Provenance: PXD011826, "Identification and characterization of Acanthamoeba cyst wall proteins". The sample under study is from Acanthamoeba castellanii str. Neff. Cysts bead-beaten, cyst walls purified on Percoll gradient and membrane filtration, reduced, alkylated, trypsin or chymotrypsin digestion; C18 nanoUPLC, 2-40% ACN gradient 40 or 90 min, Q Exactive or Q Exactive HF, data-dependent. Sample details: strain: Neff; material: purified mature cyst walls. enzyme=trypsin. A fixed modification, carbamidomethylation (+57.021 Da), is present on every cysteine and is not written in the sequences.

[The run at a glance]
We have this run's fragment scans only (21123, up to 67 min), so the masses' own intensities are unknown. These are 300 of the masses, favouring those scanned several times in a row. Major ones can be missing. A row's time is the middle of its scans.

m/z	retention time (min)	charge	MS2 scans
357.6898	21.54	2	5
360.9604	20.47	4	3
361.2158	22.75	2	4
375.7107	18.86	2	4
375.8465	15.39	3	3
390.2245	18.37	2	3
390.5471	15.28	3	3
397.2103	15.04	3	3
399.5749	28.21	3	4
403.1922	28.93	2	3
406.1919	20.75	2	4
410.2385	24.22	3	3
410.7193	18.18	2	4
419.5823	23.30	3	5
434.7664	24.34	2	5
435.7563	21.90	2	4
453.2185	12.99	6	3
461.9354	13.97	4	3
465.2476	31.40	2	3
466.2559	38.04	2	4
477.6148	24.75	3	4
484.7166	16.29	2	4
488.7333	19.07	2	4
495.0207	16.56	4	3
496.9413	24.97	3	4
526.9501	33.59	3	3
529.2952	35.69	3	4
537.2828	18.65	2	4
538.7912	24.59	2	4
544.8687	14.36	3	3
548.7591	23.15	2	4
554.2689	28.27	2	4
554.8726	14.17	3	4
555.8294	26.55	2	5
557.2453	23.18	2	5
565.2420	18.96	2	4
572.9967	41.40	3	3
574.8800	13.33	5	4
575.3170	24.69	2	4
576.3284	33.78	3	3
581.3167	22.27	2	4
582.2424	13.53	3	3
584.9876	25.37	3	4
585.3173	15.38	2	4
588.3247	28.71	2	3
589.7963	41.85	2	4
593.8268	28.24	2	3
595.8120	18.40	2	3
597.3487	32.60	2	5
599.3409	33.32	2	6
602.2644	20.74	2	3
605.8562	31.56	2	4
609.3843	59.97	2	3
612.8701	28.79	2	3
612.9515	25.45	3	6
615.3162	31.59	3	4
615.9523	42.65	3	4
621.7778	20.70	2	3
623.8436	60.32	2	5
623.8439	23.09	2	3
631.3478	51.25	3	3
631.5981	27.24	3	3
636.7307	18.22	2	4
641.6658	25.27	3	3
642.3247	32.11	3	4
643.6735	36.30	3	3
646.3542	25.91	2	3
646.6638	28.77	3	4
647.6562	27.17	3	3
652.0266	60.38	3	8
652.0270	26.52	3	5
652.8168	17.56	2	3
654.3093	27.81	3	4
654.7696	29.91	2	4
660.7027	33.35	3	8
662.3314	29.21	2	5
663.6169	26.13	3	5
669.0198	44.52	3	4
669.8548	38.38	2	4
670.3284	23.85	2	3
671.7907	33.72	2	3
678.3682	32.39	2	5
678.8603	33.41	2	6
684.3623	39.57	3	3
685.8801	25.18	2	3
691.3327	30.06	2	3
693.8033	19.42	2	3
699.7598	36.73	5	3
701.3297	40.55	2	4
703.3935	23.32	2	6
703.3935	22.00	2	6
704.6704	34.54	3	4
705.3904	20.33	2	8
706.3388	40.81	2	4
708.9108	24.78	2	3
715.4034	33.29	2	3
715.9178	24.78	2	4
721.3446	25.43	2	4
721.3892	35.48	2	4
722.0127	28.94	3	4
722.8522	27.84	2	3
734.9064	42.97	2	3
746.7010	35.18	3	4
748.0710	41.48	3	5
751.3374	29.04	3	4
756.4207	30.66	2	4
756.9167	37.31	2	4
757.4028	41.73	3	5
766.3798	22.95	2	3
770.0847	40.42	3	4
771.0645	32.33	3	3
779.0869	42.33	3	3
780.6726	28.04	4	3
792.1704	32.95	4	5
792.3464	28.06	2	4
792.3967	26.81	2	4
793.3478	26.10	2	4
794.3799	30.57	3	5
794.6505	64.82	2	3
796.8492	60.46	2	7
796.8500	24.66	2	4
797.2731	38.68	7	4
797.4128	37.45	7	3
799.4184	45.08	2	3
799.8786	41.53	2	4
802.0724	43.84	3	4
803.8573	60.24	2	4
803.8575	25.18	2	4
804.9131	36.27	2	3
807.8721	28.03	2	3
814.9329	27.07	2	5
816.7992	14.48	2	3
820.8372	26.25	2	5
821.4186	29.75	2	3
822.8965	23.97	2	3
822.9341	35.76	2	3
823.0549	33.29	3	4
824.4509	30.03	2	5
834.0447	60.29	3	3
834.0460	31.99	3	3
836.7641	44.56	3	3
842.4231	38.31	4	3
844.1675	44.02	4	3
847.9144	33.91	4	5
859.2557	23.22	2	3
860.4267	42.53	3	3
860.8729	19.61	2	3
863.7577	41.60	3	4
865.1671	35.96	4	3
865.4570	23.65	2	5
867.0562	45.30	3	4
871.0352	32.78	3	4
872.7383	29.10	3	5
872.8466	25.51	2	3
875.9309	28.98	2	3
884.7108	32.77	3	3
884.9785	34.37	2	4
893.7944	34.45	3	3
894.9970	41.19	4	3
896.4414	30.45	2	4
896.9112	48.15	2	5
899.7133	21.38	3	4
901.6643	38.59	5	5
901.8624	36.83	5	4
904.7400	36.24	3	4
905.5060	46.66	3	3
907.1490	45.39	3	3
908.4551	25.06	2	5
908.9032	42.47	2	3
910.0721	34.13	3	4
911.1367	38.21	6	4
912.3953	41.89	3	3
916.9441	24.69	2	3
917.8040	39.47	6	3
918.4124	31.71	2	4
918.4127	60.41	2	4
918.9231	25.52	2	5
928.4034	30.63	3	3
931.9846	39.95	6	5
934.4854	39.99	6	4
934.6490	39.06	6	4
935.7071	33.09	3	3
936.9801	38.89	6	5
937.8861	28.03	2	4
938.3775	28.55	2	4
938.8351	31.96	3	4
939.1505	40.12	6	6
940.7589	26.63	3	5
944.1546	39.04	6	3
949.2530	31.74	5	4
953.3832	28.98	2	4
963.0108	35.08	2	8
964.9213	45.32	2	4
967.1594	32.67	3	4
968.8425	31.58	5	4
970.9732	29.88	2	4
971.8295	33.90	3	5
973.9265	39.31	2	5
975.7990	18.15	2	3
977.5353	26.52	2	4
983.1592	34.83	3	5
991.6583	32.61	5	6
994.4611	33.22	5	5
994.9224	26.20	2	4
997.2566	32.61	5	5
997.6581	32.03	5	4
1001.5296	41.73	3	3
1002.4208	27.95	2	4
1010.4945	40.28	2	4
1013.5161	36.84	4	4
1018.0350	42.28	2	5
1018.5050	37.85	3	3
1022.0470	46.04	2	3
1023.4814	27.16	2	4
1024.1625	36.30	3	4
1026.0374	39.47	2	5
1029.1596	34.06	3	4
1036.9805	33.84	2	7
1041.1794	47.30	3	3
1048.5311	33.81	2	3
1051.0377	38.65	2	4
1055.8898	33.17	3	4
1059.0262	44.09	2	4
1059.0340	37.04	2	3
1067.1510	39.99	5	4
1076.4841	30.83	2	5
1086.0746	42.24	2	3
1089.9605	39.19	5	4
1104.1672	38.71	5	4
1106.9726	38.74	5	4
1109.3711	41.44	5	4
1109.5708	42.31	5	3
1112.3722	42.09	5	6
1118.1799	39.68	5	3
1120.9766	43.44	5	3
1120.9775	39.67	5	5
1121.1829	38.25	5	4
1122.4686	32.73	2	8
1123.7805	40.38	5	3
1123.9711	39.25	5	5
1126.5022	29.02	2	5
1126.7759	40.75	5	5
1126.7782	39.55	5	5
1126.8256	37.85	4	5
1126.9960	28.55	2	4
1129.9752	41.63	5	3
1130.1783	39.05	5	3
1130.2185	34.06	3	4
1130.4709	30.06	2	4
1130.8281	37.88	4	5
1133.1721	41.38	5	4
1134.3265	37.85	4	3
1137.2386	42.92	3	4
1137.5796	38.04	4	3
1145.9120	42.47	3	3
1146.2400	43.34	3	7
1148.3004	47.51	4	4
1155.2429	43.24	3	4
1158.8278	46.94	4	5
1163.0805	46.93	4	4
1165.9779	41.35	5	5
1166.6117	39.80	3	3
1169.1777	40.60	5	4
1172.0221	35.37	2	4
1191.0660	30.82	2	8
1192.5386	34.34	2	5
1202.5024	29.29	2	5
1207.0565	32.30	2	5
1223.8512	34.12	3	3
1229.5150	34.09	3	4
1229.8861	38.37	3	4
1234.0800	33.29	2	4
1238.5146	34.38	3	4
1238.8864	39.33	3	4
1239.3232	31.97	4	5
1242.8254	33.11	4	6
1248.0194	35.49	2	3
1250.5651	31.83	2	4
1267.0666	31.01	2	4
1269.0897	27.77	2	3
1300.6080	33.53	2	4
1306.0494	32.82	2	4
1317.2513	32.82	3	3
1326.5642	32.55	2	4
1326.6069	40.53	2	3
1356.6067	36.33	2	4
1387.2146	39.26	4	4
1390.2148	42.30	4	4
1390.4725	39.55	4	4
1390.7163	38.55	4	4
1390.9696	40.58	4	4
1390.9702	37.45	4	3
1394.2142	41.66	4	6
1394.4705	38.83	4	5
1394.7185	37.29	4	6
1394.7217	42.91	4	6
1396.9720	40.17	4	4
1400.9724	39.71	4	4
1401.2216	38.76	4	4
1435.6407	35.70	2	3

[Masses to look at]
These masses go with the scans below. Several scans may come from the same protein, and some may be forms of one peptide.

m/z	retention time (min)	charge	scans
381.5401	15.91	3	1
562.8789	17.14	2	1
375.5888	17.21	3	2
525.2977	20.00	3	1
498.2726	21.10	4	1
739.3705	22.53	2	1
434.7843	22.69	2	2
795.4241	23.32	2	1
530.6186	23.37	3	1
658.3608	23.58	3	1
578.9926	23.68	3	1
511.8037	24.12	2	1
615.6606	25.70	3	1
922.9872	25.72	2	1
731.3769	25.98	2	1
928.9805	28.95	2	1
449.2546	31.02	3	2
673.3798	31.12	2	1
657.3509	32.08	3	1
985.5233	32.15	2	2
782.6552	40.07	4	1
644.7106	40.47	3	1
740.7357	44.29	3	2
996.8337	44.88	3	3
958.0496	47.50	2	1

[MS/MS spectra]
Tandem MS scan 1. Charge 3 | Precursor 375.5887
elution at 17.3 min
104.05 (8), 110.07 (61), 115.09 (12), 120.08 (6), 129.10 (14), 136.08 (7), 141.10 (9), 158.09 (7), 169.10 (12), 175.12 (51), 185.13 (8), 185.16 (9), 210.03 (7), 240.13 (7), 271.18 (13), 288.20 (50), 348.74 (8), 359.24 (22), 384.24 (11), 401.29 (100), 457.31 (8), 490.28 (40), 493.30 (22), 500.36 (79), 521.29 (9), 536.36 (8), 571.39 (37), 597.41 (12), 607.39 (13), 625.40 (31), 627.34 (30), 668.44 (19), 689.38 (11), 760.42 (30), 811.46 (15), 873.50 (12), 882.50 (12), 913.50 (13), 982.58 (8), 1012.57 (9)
Putative IDs:
  KKVTPAVIIR	secure, 99%
Source protein: 60S ribosomal protein L23, putative (ACA1_203760, L8GW62)
Fragment ions:
ion	m/z
b2++	129.10
internal PA-CO	141.10
y1-NH3	158.09
internal PA	169.10
y1	175.12
y2-NH3	271.18
y2	288.20
y3	401.29
b4	457.31
y4	500.36
b5-H2O	536.36
y5	571.39
a6	597.41
b6-H2O	607.39
b6	625.40
y6	668.44
Looks chimeric with: LNRHPAALHMAIR (4+, m/z 375.71): y3 359.24, b3 384.24, y4 490.28, b4 521.29, y5 627.34, b6 689.38, b7 760.42, y7 811.46, y8 882.50

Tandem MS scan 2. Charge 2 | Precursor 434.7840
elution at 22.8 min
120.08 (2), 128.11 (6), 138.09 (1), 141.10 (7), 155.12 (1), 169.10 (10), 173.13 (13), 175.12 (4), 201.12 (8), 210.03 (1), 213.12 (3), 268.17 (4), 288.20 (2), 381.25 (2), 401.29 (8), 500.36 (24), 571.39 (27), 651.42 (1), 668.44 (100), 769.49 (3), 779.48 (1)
Relative to scan 1, the neutral mass is about 256.19 Da lighter. Recurring here: that scan's y1, y2, y3, y4, y5 and y6. Moved by the same mass: scan 1's b4 to 201.12 (b2 here).
Putative IDs:
  VTPAVIIR	secure, 99%
Source protein: 60S ribosomal protein L23, putative (ACA1_203760, L8GW62)
Fragment ions:
ion	m/z
internal PA-CO	141.10
internal PA	169.10
a2	173.13
y1	175.12
b2	201.12
internal PAV	268.17
y2	288.20
internal PAVI	381.25
y3	401.29
y4	500.36
y5	571.39
y6-NH3	651.42
y6	668.44
y7	769.49

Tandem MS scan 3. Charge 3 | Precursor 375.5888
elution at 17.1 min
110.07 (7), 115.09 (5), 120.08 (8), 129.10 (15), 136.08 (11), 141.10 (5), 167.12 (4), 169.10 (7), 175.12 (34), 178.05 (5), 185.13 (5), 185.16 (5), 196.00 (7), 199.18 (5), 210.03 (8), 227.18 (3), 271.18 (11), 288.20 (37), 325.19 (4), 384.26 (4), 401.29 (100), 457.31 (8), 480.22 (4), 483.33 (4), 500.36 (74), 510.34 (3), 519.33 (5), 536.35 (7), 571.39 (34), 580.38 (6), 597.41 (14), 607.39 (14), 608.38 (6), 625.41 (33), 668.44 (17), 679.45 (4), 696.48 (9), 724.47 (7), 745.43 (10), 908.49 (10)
Same precursor as scan 1 and at about the same time. The peaks in common include that scan's b4, b6, y1, y2, y3, y4, y5 and y6.
Putative IDs:
  KKVTPAVIIR	secure, 99%
Source protein: 60S ribosomal protein L23, putative (ACA1_203760, L8GW62)
Fragment ions:
ion	m/z
b2++	129.10
internal PA-CO	141.10
internal PA	169.10
y1	175.12
internal II-CO	199.18
internal II	227.18
y2-NH3	271.18
y2	288.20
y3-NH3	384.26
y3	401.29
b4	457.31
y4-NH3	483.33
y4	500.36
b5-H2O	536.35
y5	571.39
a6	597.41
b6-H2O	607.39
b6-NH3	608.38
b6	625.41
y6	668.44
a7	696.48
b7	724.47

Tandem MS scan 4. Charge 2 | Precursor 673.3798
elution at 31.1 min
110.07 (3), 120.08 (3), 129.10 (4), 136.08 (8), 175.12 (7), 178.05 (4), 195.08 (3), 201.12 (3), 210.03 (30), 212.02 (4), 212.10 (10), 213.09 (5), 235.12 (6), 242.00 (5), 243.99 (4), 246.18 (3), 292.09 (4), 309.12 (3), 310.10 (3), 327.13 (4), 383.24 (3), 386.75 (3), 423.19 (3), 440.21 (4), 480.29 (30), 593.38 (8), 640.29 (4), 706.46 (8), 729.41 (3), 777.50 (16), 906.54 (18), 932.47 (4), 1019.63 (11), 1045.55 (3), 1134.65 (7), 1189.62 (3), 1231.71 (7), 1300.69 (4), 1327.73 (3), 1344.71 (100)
Putative IDs:
  NPDLEALLPHVK	favoured, 75%
Fragment ions:
ion	m/z
imm. H	110.07
y1-H2O	129.10
b2-NH3	195.08
b2	212.10
internal PD	213.09
internal PH	235.12
y2	246.18
b3-H2O	309.12
b3-NH3	310.10
b3	327.13
y3	383.24
b4-NH3	423.19
b4	440.21
y4	480.29
y5	593.38
b6	640.29
y6	706.46
y7	777.50
y8	906.54
y9	1019.63
y10	1134.65
y11	1231.71

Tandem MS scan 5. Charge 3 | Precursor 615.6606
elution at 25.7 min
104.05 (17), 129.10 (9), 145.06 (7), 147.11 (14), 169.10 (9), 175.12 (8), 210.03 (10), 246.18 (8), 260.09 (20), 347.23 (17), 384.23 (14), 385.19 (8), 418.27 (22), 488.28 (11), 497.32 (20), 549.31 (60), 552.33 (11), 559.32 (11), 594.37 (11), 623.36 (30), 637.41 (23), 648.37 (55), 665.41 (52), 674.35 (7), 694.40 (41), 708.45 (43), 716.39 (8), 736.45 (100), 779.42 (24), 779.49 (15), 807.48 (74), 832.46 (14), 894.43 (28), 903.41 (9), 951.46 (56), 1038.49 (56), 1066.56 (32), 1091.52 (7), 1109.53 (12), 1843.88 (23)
Putative IDs:
  LNRLPAAASGDMVMATVK	secure, 99%
Source protein: 60S ribosomal protein L23, putative (ACA1_203760, L8GW62)
Fragment ions:
ion	m/z
imm. M	104.05
y1-H2O	129.10
internal SG	145.06
y1	147.11
internal PA	169.10
y2	246.18
internal SGD	260.09
y3	347.23
b3	384.23
y4	418.27
b4	497.32
y5	549.31
b5	594.37
a6	637.41
y6	648.37
b6	665.41
a7	708.45
b7	736.45
y7	779.42
a8	779.49
b8	807.48
y8	894.43
y9	951.46
y10	1038.49
b11	1066.56
y11-H2O	1091.52
y11	1109.53
Looks chimeric with: ILEHPELLNDDAAIER (3+, m/z 616.65): y1 175.12, y4 488.28, y5 559.32, y6 674.35, b7 832.46, y8 903.41

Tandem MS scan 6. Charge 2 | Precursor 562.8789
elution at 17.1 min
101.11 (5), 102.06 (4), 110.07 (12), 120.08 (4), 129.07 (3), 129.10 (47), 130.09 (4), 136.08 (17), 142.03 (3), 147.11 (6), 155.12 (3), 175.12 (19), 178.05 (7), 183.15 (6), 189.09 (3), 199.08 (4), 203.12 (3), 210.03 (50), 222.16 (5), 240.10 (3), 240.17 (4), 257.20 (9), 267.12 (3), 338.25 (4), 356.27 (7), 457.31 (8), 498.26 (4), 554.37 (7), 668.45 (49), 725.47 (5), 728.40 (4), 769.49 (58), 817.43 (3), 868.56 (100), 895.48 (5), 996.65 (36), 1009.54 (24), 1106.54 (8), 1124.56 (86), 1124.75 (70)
The same neutral mass as scan 1, at another charge and at about the same time. Shared peaks include that scan's b4, y1 and y6.
Putative IDs:
  KKVTPAVIIR	secure, 99%
Source protein: 60S ribosomal protein L23, putative (ACA1_203760, L8GW62)
Fragment ions:
ion	m/z
a1	101.11
y1	175.12
b2-NH3	240.17
b2	257.20
b3-H2O	338.25
b3	356.27
b4	457.31
b5	554.37
y6	668.45
y7	769.49
y8	868.56
y9	996.65
precursor	1124.75

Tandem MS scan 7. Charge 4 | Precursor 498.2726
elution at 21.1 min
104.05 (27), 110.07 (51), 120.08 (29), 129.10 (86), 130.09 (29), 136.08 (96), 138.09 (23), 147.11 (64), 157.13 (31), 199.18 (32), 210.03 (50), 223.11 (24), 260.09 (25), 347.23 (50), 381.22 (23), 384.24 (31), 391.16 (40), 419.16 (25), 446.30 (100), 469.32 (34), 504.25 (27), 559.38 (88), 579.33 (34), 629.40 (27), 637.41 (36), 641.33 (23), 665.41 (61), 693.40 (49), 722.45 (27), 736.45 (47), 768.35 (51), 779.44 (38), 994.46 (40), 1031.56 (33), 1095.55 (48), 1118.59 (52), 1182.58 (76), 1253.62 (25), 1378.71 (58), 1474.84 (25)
Putative IDs:
  LNRLPAAASGDMVM[Oxidation]ATVKK via the M+1 peak	probable, 85%
Source protein: 60S ribosomal protein L23, putative (ACA1_203760, L8GW62)
Fragment ions:
ion	m/z
imm. M	104.05
y1-H2O	129.10
y1-NH3	130.09
y1	147.11
internal SGD	260.09
b3	384.24
y6-CH4SO	629.40
a6	637.41
b6	665.41
y6	693.40
b7	736.45
y10-CH4SO	1031.56
y10	1095.55
y11-CH4SO	1118.59
y11	1182.58
y12	1253.62

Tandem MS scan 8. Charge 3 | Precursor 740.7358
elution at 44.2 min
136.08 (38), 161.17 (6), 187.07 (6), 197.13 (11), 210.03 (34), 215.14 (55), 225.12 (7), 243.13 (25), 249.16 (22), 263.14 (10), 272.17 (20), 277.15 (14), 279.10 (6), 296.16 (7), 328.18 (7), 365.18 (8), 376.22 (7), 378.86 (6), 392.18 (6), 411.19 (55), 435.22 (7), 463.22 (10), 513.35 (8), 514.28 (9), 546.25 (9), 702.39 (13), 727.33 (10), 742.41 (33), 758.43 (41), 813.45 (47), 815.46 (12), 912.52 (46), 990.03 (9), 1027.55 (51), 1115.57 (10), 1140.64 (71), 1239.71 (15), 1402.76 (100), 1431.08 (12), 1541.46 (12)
Putative IDs:
  ELADYIIYVIDVAGGDKIPR	secure, 99%
Source protein: Urease accessory protein UreG, putative (ACA1_220770, L8GT55)
Fragment ions:
ion	m/z
imm. Y	136.08
internal AD	187.07
a2	215.14
b2-H2O	225.12
b2	243.13
internal YI-CO	249.16
internal YV	263.14
y2	272.17
internal YI	277.15
b3-H2O	296.16
internal VID	328.18
internal IYV	376.22
internal DYI	392.18
b4-H2O	411.19
internal LADY	463.22
y4	513.35
y10++	514.28
y7	742.41
y14++	758.43
y8	813.45
y9	912.52
y10	1027.55
y11	1140.64
y12	1239.71
y13	1402.76

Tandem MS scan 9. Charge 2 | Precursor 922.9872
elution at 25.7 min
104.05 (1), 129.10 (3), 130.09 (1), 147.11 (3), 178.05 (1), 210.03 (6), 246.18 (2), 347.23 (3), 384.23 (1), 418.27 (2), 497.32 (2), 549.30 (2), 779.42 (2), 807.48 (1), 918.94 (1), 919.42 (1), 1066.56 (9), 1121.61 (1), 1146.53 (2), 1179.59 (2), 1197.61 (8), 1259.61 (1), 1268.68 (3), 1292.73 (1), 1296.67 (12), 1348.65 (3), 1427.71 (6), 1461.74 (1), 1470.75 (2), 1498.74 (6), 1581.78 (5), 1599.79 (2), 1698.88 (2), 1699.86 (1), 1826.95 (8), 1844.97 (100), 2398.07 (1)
The same neutral mass as scan 5, in a different charge state and at about the same time. The peaks in common include that scan's b8, b11, y1, y2, y3, y4, y5 and y7.
Putative IDs:
  LNRLPAAASGDMVMATVK	secure, 99%
Source protein: 60S ribosomal protein L23, putative (ACA1_203760, L8GW62)
Fragment ions:
ion	m/z
imm. M	104.05
y1-H2O	129.10
y1-NH3	130.09
y1	147.11
y2	246.18
y3	347.23
b3	384.23
y4	418.27
b4	497.32
y5	549.30
y7	779.42
b8	807.48
b11	1066.56
b12-H2O	1179.59
b12	1197.61
a13	1268.68
b13	1296.67
y14	1348.65
b14	1427.71
y15	1461.74
a15	1470.75
b15	1498.74
b16-H2O	1581.78
b16	1599.79
precursor	1844.97

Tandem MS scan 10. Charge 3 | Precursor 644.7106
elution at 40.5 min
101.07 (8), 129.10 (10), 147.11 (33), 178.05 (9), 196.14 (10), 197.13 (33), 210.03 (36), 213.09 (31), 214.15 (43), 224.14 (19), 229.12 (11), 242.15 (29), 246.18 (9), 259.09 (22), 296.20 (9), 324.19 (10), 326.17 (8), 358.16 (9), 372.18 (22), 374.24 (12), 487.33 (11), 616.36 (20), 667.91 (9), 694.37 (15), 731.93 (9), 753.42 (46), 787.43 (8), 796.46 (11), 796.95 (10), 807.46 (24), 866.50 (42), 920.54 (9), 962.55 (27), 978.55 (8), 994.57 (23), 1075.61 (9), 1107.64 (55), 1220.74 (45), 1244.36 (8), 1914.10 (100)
Putative IDs:
  QLVEELILQLHEIGAVK	secure, 99%
Source protein: Uridine 5'-monophosphate synthase (ACA1_269680, L8H501)
Fragment ions:
ion	m/z
a1	101.07
y1-H2O	129.10
y1	147.11
a2	214.15
b2-H2O	224.14
internal VE	229.12
b2	242.15
y2	246.18
internal EE	259.09
b3-NH3	324.19
internal VEE	358.16
internal EEL	372.18
y4	374.24
y5	487.33
y6	616.36
b6-H2O	694.37
y13++	731.93
y7	753.42
y14++	796.46
b7-H2O	807.46
y8	866.50
b8-H2O	920.54
y9	994.57
y11	1220.74

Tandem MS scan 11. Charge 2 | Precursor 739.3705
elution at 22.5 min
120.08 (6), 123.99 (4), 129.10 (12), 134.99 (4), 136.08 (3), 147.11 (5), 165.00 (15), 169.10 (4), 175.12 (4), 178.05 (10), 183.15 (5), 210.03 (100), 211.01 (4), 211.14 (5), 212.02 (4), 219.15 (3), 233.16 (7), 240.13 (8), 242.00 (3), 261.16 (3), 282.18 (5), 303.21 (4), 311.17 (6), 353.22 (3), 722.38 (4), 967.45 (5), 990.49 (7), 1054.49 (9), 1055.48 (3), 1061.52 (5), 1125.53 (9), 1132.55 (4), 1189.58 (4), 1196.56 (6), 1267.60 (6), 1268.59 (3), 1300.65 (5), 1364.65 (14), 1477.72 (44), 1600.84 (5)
Putative IDs:
  LPAAASGDM[Oxidation]VMATVK	uncertain, 50%
  LPAAASGDMVM[Oxidation]ATVK	uncertain, 45%
Source protein: 60S ribosomal protein L23, putative (ACA1_203760, L8GW62)
Fragment ions under the best match:
ion	m/z
y1-H2O	129.10
y1	147.11
a2	183.15
b2	211.14
internal PAA	240.13
b3	282.18
internal PAAA	311.17
b4	353.22
y9	967.45
y10-CH4SO	990.49
y10	1054.49
y11	1125.53
y12	1196.56
y13	1267.60
y14-CH4SO	1300.65
y14	1364.65

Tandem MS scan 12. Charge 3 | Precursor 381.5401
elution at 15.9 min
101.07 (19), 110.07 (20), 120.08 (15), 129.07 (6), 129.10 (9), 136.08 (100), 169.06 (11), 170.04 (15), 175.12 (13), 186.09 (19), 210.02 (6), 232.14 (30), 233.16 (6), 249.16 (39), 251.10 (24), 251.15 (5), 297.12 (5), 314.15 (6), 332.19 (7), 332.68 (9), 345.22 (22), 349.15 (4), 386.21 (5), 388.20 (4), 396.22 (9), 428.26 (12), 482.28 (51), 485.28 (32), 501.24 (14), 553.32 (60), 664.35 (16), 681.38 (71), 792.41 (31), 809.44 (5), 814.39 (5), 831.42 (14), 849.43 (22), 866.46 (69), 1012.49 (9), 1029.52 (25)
Putative IDs:
  LYGQQAHIGR	secure, 99%
Source protein: Uncharacterized protein (ACA1_040810, L8H0K0)
Fragment ions:
ion	m/z
imm. Q	101.07
imm. H	110.07
imm. Y	136.08
y1	175.12
internal GQ	186.09
y2	232.14
a2	249.16
internal HI	251.15
internal GQQ	314.15
y6-NH3++	332.68
y3	345.22
internal YGQ	349.15
y4	482.28
y5	553.32
y6-NH3	664.35
y6	681.38
y7-NH3	792.41
y7	809.44
y8-NH3	849.43
y8	866.46
y9-NH3	1012.49
y9	1029.52

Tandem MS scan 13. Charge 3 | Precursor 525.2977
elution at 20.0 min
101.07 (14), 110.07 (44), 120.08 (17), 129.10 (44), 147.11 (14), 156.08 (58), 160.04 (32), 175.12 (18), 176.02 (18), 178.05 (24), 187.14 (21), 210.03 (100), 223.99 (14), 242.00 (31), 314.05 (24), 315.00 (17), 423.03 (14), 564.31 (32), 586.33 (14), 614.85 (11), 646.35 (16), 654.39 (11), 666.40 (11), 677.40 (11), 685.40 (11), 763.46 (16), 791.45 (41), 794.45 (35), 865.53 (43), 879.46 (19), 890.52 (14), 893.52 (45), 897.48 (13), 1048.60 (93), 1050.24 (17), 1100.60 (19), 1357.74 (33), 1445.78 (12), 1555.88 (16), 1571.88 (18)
Putative IDs:
  KIREDGPTIFAQAK	probable, 90%
Source protein: Urease accessory protein UreG, putative (ACA1_220770, L8GT55)
Fragment ions:
ion	m/z
imm. Q	101.07
imm. F	120.08
y1-H2O	129.10
y1	147.11
y5	564.31
y6	677.40
b8-H2O	879.46
b8	897.48
y13	1445.78

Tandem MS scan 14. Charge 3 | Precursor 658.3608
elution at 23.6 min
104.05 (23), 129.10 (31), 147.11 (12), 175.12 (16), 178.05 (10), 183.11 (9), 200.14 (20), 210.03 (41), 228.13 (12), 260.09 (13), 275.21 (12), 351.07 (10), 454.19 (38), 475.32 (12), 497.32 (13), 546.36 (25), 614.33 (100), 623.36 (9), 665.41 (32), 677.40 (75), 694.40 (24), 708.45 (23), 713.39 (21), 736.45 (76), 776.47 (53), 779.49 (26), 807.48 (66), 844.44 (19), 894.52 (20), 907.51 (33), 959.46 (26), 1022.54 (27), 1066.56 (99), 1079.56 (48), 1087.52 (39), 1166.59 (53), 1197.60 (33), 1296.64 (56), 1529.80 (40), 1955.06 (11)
Compared with scan 5, this peptide measures about 128.10 Da heavier. Recurring here: that scan's b4, b6, b7, b8, b11 and y1. Shifted by that mass: that scan's y3 to 475.32 (y4 here), y4 to 546.36 (y5 here), y5 to 677.40 (y6 here), y6 to 776.47 (y7 here), y7 to 907.51 (y8 here).
Putative IDs:
  LNRLPAAASGDMVMATVKK	secure, 99%
Source protein: 60S ribosomal protein L23, putative (ACA1_203760, L8GW62)
Fragment ions:
ion	m/z
imm. M	104.05
y1-H2O	129.10
y1	147.11
a2	200.14
b2	228.13
internal SGD	260.09
y2	275.21
y4	475.32
b4	497.32
y5	546.36
b6	665.41
y6	677.40
a7	708.45
b7	736.45
y7	776.47
a8	779.49
b8	807.48
b9	894.52
y8	907.51
y9	1022.54
b11	1066.56
y10	1079.56
y11	1166.59
b12	1197.60

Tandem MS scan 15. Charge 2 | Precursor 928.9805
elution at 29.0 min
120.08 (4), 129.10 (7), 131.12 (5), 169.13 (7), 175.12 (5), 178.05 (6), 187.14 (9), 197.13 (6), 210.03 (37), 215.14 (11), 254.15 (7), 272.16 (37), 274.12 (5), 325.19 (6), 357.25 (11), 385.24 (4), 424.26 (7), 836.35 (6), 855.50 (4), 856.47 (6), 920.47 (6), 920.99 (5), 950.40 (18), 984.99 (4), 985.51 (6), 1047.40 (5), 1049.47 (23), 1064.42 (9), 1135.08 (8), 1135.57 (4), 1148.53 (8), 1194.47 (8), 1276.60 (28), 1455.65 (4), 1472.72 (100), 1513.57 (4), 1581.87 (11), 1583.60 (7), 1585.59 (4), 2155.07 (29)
Putative IDs:
  TLGLPVGAVVNCADNTGAK	probable, 90%
Source protein: 60S ribosomal protein L23, putative (ACA1_203760, L8GW62)
Fragment ions:
ion	m/z
y1-H2O	129.10
a2	187.14
b2-H2O	197.13
b2	215.14
b3-H2O	254.15
b3	272.16
internal PVGA	325.19
a4	357.25
b4	385.24
internal PVGAV	424.26
y8	836.35
precursor-NH3++	920.47
y9	950.40
y10	1049.47
y11	1148.53
y13	1276.60
y15	1472.72

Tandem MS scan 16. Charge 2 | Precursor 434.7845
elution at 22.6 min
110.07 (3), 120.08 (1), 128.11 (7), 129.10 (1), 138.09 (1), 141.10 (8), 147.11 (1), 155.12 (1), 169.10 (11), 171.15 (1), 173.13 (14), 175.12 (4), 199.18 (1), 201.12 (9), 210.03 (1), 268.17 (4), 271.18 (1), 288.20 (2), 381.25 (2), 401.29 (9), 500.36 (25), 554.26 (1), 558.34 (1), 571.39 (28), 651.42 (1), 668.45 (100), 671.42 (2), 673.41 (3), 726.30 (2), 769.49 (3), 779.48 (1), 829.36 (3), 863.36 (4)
The same precursor as scan 2 and at about the same time. Shared peaks include that scan's b2, y1, y2, y3, y4, y5, y6 and y7.
Putative IDs:
  VTPAVIIR	secure, 99%
Source protein: 60S ribosomal protein L23, putative (ACA1_203760, L8GW62)
Fragment ions:
ion	m/z
internal PA-CO	141.10
internal PA	169.10
a2	173.13
y1	175.12
b2	201.12
internal PAV	268.17
y2-NH3	271.18
y2	288.20
internal PAVI	381.25
y3	401.29
y4	500.36
y5	571.39
y6-NH3	651.42
y6	668.45
y7	769.49

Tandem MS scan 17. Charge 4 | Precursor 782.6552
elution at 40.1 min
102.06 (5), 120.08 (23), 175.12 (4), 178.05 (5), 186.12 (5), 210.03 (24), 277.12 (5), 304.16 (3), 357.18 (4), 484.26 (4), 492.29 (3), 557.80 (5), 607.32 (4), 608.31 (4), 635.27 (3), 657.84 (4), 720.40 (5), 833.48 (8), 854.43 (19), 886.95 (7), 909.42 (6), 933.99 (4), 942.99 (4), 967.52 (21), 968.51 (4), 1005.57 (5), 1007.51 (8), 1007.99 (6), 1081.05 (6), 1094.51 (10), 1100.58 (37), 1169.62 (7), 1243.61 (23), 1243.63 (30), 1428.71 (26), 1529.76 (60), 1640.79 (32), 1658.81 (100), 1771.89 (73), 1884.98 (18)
Putative IDs:
  SGVIRDPELFELLETNVDGILNNREER	secure, 99%
Source protein: 3-phosphoshikimate 1-carboxyvinyltransferase (ACA1_175450, L8HI43)
Fragment ions:
ion	m/z
imm. E	102.06
imm. F	120.08
y1	175.12
internal FE	277.12
y2	304.16
b9++	484.26
b10++	557.80
y10++	608.31
y11++	657.84
b8	854.43
y16-H2O++	933.99
y16++	942.99
b9	967.52
y17++	1007.51
y18++	1081.05
y9	1100.58
b11	1243.63
y12	1428.71
y13	1529.76
y14-H2O	1640.79
y14	1658.81
y15	1771.89
y16	1884.98

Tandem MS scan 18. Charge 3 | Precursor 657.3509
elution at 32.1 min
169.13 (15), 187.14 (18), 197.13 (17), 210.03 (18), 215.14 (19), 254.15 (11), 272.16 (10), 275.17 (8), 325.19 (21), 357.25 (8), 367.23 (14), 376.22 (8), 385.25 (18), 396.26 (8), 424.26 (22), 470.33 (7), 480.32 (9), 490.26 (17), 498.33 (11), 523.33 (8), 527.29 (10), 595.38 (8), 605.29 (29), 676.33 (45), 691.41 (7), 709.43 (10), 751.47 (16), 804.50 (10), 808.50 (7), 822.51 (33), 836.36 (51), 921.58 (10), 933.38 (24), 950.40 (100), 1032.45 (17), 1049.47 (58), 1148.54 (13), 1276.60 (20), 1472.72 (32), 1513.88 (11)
Against scan 15, this peptide measures about 113.08 Da heavier. The peaks in common include that scan's y8, y9, y10, y11, y13 and y15. Shifted by that mass: that scan's b3 to 385.25 (b4 here), b4 to 498.33 (b5 here).
Putative IDs:
  ITLGLPVGAVVNCADNTGAK	probable, 95%
Source protein: 60S ribosomal protein L23, putative (ACA1_203760, L8GW62)
Fragment ions:
ion	m/z
a2	187.14
b2-H2O	197.13
b2	215.14
internal PVG	254.15
internal TLG	272.16
y3	275.17
internal PVGA	325.19
a4	357.25
b4-H2O	367.23
y4	376.22
b4	385.25
internal PVGAV	424.26
a5	470.33
b5-H2O	480.32
y5	490.26
b5	498.33
internal PVGAVV	523.33
b6	595.38
y6	605.29
y7	676.33
b8	751.47
b9-H2O	804.50
b9	822.51
y8	836.36
b10	921.58
y9-NH3	933.38
y9	950.40
y10-NH3	1032.45
y10	1049.47
y11	1148.54
y13	1276.60
y15	1472.72

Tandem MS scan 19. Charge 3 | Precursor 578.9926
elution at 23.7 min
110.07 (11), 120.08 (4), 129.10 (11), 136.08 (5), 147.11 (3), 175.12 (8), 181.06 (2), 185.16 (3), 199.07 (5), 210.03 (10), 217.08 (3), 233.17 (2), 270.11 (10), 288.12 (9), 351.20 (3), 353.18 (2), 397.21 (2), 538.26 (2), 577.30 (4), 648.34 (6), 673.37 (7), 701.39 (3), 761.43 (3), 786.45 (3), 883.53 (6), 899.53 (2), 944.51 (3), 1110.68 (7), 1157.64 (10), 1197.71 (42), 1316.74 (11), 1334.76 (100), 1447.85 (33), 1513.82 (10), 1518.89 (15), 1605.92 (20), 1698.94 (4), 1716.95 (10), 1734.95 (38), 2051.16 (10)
Putative IDs:
  [Acetyl]-SSALHSARPLANTVIR	secure, 99%
Source protein: Uncharacterized protein (ACA1_040810, L8H0K0)
Fragment ions:
ion	m/z
imm. H	110.07
y1	175.12
b2-H2O	199.07
b2	217.08
b3-H2O	270.11
b3	288.12
b5	538.26
y8	883.53
y10	1110.68
y11	1197.71
y12	1334.76
y13	1447.85
y14	1518.89
y15	1605.92

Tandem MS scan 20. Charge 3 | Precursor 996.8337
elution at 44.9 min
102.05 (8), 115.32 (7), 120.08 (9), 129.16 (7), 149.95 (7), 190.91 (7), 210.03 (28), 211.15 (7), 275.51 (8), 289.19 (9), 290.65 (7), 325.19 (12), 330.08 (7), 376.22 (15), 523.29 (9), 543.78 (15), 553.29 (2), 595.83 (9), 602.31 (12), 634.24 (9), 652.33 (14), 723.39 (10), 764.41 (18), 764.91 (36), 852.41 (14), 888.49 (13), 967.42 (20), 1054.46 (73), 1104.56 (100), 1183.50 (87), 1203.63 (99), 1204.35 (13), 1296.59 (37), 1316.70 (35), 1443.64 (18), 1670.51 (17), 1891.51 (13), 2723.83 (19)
Putative IDs:
  LADHPVLAASEVLQTFLESDAEEFSAAK	secure, 99%
Source protein: PX domain containing protein (ACA1_171680, L8HGE1)
Fragment ions:
ion	m/z
imm. E	102.05
imm. F	120.08
y3	289.19
y4	376.22
y5	523.29
b11-H2O++	543.78
b12++	602.31
y6	652.33
b15-H2O++	764.41
b15-NH3++	764.91
y8	852.41
b9	888.49
y9	967.42
y10	1054.46
b11	1104.56
y11	1183.50
b12	1203.63
y12	1296.59
b13	1316.70
y13	1443.64

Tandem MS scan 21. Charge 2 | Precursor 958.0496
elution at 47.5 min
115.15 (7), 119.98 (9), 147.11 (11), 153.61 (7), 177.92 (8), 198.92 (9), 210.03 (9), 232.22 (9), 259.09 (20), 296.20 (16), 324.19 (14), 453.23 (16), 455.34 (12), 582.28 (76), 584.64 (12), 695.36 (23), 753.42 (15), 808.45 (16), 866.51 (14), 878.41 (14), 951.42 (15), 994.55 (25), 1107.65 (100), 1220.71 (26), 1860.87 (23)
Compared with scan 10, the neutral mass is about 17.03 Da lighter. Shared peaks include scan 10's y1, y7, y8, y9 and y11.
Putative IDs:
  [Gln->pyro-Glu]-QLVEELILQLHEIGAVK	secure, 99%
Source protein: Uridine 5'-monophosphate synthase (ACA1_269680, L8H501)
Fragment ions:
ion	m/z
y1	147.11
internal EE	259.09
a3	296.20
b3	324.19
b4	453.23
b5	582.28
b6	695.36
y7	753.42
b7	808.45
y8	866.51
y9	994.55
y10	1107.65
y11	1220.71

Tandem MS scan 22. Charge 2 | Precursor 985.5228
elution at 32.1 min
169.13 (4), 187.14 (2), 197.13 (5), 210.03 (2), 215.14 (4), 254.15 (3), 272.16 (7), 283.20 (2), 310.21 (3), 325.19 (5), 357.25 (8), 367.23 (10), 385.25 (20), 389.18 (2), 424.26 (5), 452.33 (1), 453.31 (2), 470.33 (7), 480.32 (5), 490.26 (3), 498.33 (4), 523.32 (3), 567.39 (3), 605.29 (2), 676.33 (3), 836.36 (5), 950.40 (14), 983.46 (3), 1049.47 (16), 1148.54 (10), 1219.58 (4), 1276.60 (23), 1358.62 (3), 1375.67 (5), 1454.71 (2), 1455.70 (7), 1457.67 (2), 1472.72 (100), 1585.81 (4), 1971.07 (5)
The same neutral mass as scan 18, at another charge and at about the same time. The peaks in common include scan 18's y6, y7, y8, y9, y10, y11, y13 and y15.
Putative IDs:
  ITLGLPVGAVVNCADNTGAK	secure, 98%
Source protein: 60S ribosomal protein L23, putative (ACA1_203760, L8GW62)
Fragment ions:
ion	m/z
a2	187.14
b2-H2O	197.13
b2	215.14
internal PVG	254.15
internal TLG	272.16
b3-H2O	310.21
internal PVGA	325.19
a4	357.25
b4-H2O	367.23
b4	385.25
internal PVGAV	424.26
a5	470.33
b5-H2O	480.32
y5	490.26
b5	498.33
internal PVGAVV	523.32
y6	605.29
y7	676.33
y8	836.36
y9	950.40
y10	1049.47
y11	1148.54
y12	1219.58
y13	1276.60
y14	1375.67
y15-H2O	1454.71
y15-NH3	1455.70
y15	1472.72
y16	1585.81

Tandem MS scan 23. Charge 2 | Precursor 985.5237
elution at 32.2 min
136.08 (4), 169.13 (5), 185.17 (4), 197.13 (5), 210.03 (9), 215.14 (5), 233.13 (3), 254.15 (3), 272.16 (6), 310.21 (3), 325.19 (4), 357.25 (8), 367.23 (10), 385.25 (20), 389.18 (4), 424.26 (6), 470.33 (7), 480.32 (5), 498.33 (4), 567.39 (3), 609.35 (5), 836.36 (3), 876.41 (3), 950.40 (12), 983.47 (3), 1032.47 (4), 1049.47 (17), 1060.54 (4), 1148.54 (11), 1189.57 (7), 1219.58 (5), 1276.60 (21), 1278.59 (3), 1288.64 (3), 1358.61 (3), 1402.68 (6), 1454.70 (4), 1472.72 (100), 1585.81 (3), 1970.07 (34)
The same precursor as scan 22 and at about the same time. The peaks in common include that scan's y8, y9, y10, y11, y12, y13, y15 and y16.
Putative IDs:
  ITLGLPVGAVVNCADNTGAK	probable, 90%
Source protein: 60S ribosomal protein L23, putative (ACA1_203760, L8GW62)
Fragment ions:
ion	m/z
b2-H2O	197.13
b2	215.14
internal PVG	254.15
internal TLG	272.16
b3-H2O	310.21
internal PVGA	325.19
a4	357.25
b4-H2O	367.23
b4	385.25
internal PVGAV	424.26
a5	470.33
b5-H2O	480.32
b5	498.33
y8	836.36
y9	950.40
y10	1049.47
y11	1148.54
y12	1219.58
y13	1276.60
y15-H2O	1454.70
y15	1472.72
y16	1585.81

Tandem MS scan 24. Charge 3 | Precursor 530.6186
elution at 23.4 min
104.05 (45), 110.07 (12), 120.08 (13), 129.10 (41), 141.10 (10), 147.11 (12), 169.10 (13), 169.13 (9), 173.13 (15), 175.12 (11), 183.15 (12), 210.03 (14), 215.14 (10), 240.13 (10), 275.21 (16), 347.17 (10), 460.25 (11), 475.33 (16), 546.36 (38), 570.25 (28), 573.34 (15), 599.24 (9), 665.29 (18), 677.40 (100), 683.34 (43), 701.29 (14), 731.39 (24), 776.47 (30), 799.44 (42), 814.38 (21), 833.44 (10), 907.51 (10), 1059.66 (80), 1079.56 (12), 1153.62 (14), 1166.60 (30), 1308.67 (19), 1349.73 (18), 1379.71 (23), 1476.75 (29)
Against scan 14, the neutral mass is about 383.23 Da lighter. The peaks in common include that scan's y2, y4, y5, y6, y7, y8, y10 and y11. Shifted by that mass: scan 14's b11 to 683.34 (b8 here), b12 to 814.38 (b9 here).
Putative IDs:
  LPAAASGDMVMATVKK	secure, 99%
Source protein: 60S ribosomal protein L23, putative (ACA1_203760, L8GW62)
Fragment ions:
ion	m/z
imm. M	104.05
y1-H2O	129.10
internal PA-CO	141.10
y1	147.11
internal PA	169.10
a2	183.15
internal PAA	240.13
y2	275.21
y4	475.33
y5	546.36
y6	677.40
b8	683.34
y7	776.47
b9	814.38
y8	907.51
y10	1079.56
y11	1166.60
y13	1308.67
y14	1379.71
y15	1476.75

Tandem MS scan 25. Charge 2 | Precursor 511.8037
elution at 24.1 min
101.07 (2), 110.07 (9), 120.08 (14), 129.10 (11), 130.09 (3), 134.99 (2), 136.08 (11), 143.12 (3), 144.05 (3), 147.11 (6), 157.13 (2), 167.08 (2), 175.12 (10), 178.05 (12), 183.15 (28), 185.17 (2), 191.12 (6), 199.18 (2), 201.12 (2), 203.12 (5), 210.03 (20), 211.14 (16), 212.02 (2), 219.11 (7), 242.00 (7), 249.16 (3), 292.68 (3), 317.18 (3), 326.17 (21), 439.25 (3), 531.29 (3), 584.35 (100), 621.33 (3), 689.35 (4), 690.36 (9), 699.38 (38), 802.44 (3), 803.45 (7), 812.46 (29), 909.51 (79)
Putative IDs:
  IPLDPQLAR	secure, 99%
Source protein: Cytosolic Fe-S cluster assembly factor NUBP1 homolog (ACA1_279430, L8H934)
Fragment ions:
ion	m/z
imm. Q	101.07
y1	175.12
a2	183.15
b2	211.14
y5++	292.68
internal PLD	326.17
b4	439.25
y5	584.35
y6	699.38
y7	812.46
y8	909.51

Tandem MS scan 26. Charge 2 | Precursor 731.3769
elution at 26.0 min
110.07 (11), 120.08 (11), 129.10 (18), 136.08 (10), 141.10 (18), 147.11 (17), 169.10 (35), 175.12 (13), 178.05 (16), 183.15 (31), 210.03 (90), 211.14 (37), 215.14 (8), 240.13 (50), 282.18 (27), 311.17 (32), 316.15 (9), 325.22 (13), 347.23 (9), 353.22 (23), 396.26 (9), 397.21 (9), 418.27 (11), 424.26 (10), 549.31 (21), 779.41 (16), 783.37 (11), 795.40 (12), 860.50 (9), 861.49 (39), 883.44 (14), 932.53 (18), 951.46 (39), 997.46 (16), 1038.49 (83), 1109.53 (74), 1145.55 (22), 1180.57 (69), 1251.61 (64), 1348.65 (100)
Against scan 24, this peptide measures about 128.09 Da lighter. The peaks in common include scan 24's y1. Shifted by that mass: that scan's y4 to 347.23 (y3 here), y5 to 418.27 (y4 here), y6 to 549.31 (y5 here), y8 to 779.41 (y7 here), y10 to 951.46 (y9 here).
Putative IDs:
  LPAAASGDMVMATVK	secure, 99%
Source protein: 60S ribosomal protein L23, putative (ACA1_203760, L8GW62)
Fragment ions:
ion	m/z
y1-H2O	129.10
internal PA-CO	141.10
y1	147.11
internal PA	169.10
a2	183.15
b2	211.14
internal PAA	240.13
b3	282.18
internal PAAA	311.17
a4	325.22
y3	347.23
b4	353.22
a5	396.26
y4	418.27
b5	424.26
y5	549.31
y7	779.41
y9	951.46
y10	1038.49
y11	1109.53
y12	1180.57
y13	1251.61
y14	1348.65

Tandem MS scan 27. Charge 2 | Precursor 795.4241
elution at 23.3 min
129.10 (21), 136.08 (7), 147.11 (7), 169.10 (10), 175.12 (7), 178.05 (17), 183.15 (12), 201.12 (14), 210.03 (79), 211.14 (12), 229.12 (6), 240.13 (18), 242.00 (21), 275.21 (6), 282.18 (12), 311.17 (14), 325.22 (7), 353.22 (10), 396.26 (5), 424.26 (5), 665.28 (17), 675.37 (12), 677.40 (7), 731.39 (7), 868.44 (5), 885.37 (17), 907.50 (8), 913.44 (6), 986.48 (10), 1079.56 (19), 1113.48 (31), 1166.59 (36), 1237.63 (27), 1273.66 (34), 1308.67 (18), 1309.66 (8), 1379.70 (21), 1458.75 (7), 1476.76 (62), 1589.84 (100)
The same neutral mass as scan 24, at another charge and at about the same time. The peaks in common include scan 24's y2, y6, y8, y10, y11, y13, y14 and y15.
Putative IDs:
  LPAAASGDMVMATVKK	secure, 99%
Source protein: 60S ribosomal protein L23, putative (ACA1_203760, L8GW62)
Fragment ions:
ion	m/z
y1-H2O	129.10
y1	147.11
a2	183.15
b2	211.14
internal PAA	240.13
y2	275.21
b3	282.18
internal PAAA	311.17
a4	325.22
b4	353.22
a5	396.26
b5	424.26
y6	677.40
y8	907.50
b10	913.44
y10	1079.56
y11	1166.59
y12	1237.63
y13	1308.67
y14	1379.70
y15-H2O	1458.75
y15	1476.76
precursor	1589.84

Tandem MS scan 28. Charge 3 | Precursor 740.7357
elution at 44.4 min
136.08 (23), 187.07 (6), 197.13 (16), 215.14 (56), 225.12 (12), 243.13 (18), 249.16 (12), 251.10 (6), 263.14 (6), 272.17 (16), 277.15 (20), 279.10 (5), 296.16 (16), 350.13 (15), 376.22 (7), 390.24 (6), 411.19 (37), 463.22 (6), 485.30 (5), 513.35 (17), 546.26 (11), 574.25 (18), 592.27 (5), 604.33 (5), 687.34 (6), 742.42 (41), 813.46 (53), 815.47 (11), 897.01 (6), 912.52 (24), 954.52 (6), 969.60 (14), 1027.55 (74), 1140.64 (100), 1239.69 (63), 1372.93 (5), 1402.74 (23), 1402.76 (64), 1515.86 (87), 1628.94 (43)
The same precursor as scan 8 and at about the same time. Shared peaks include that scan's y4, y7, y8, y9, y10, y11, y12 and y13.
Putative IDs:
  ELADYIIYVIDVAGGDKIPR	secure, 99%
Source protein: Urease accessory protein UreG, putative (ACA1_220770, L8GT55)
Fragment ions:
ion	m/z
imm. Y	136.08
internal AD	187.07
a2	215.14
b2-H2O	225.12
b2	243.13
internal YI-CO	249.16
internal DY-CO	251.10
internal YV	263.14
y2	272.17
internal YI	277.15
internal DY	279.10
b3-H2O	296.16
internal ADY	350.13
internal IYV	376.22
internal YII	390.24
b4-H2O	411.19
internal LADY	463.22
y4	513.35
b5-H2O	574.25
b5	592.27
b6-H2O	687.34
y7	742.42
y8	813.46
y9	912.52
y10	1027.55
y11	1140.64
y12	1239.69
y13	1402.76
y14	1515.86
y15	1628.94

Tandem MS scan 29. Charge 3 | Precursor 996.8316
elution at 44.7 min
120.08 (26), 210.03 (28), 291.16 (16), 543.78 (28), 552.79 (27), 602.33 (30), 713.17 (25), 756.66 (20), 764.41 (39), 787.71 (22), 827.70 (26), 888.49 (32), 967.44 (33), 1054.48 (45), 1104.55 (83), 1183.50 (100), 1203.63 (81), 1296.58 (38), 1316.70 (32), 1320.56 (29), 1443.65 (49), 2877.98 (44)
Same precursor as scan 20 and at about the same time. Shared peaks include scan 20's b12, b12++, b13, y9, y10, y11, y12 and y13.
Putative IDs:
  LADHPVLAASEVLQTFLESDAEEFSAAK	probable, 90%
Source protein: PX domain containing protein (ACA1_171680, L8HGE1)
Fragment ions:
ion	m/z
imm. F	120.08
b11-H2O++	543.78
b11++	552.79
b12++	602.33
b15-H2O++	764.41
b9	888.49
y9	967.44
y10	1054.48
b11	1104.55
y11	1183.50
b12	1203.63
y12	1296.58
b13	1316.70
y13	1443.65

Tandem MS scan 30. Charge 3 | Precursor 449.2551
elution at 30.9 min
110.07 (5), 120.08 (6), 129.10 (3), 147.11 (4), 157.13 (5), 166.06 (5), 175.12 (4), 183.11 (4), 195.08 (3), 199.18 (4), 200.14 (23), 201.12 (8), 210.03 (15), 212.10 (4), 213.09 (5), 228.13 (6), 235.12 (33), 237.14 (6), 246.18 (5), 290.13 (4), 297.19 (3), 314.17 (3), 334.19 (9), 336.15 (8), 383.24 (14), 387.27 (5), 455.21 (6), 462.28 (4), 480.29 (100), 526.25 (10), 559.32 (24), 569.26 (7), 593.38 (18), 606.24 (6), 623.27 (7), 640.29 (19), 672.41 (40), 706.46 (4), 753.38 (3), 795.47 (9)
Putative IDs:
  NPDLEALLPHVK	favoured, 75%
Fragment ions:
ion	m/z
imm. H	110.07
y1-H2O	129.10
y1	147.11
b2-NH3	195.08
b2	212.10
internal PD	213.09
internal PH	235.12
internal HV	237.14
y2	246.18
y5++	297.19
internal LEA	314.17
internal PHV	334.19
y3	383.24
internal PDLE	455.21
y4-H2O	462.28
y4	480.29
internal PDLEA	526.25
y10-NH3++	559.32
b5	569.26
y5	593.38
b6-NH3	623.27
b6	640.29
y6	706.46
b7	753.38

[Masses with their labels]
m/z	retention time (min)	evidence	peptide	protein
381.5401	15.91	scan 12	LYGQQAHIGR	Uncharacterized protein (L8H0K0)
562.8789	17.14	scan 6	KKVTPAVIIR	60S ribosomal protein L23, putative (L8GW62)
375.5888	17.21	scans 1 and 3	KKVTPAVIIR	60S ribosomal protein L23, putative (L8GW62)
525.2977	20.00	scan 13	KIREDGPTIFAQAK	Urease accessory protein UreG, putative (L8GT55)
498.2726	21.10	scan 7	LNRLPAAASGDMVM[Oxidation]ATVKK via the M+1 peak	60S ribosomal protein L23, putative (L8GW62)
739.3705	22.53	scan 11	LPAAASGDM[Oxidation]VMATVK (site uncertain)	60S ribosomal protein L23, putative (L8GW62)
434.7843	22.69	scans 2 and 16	VTPAVIIR	60S ribosomal protein L23, putative (L8GW62)
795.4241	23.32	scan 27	LPAAASGDMVMATVKK	60S ribosomal protein L23, putative (L8GW62)
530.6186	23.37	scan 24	LPAAASGDMVMATVKK	60S ribosomal protein L23, putative (L8GW62)
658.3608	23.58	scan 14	LNRLPAAASGDMVMATVKK	60S ribosomal protein L23, putative (L8GW62)
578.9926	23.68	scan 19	[Acetyl]-SSALHSARPLANTVIR	Uncharacterized protein (L8H0K0)
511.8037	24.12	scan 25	IPLDPQLAR	Cytosolic Fe-S cluster assembly factor NUBP1 homolog (L8H934)
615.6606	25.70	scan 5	LNRLPAAASGDMVMATVK	60S ribosomal protein L23, putative (L8GW62)
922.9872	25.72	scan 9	LNRLPAAASGDMVMATVK	60S ribosomal protein L23, putative (L8GW62)
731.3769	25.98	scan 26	LPAAASGDMVMATVK	60S ribosomal protein L23, putative (L8GW62)
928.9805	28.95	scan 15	TLGLPVGAVVNCADNTGAK	60S ribosomal protein L23, putative (L8GW62)
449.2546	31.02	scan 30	NPDLEALLPHVK (uncertain)	-
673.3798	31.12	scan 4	NPDLEALLPHVK (uncertain)	-
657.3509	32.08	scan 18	ITLGLPVGAVVNCADNTGAK	60S ribosomal protein L23, putative (L8GW62)
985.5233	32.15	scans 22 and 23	ITLGLPVGAVVNCADNTGAK	60S ribosomal protein L23, putative (L8GW62)
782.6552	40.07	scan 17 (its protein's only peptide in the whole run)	SGVIRDPELFELLETNVDGILNNREER	3-phosphoshikimate 1-carboxyvinyltransferase (L8HI43) (rests on one peptide)
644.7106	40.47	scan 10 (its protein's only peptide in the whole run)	QLVEELILQLHEIGAVK	Uridine 5'-monophosphate synthase (L8H501) (rests on one peptide)
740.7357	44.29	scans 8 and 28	ELADYIIYVIDVAGGDKIPR	Urease accessory protein UreG, putative (L8GT55)
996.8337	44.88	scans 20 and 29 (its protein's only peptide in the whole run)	LADHPVLAASEVLQTFLESDAEEFSAAK	PX domain containing protein (L8HGE1) (rests on one peptide)
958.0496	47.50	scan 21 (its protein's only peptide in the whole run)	[Gln->pyro-Glu]-QLVEELILQLHEIGAVK	Uridine 5'-monophosphate synthase (L8H501) (rests on one peptide)

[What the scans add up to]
- Scans 1, 2, 3, 5, 6, 7, 9, 11, 14, 15, 16, 18, 22, 23, 24, 26 and 27: 8 peptides of 60S ribosomal protein L23, putative (ACA1_203760, L8GW62). These scans cover residues 16-35, 49-67 and 74-83 of its 140 residues.
- Scans 8, 13 and 28: 2 peptides of Urease accessory protein UreG, putative (ACA1_220770, L8GT55). These scans cover residues 133-152 and 188-201 of its 223 residues.
- Scans 12 and 19: 2 peptides of Uncharacterized protein (ACA1_040810, L8H0K0). These scans cover residues 2-17 and 23-32 of its 80 residues.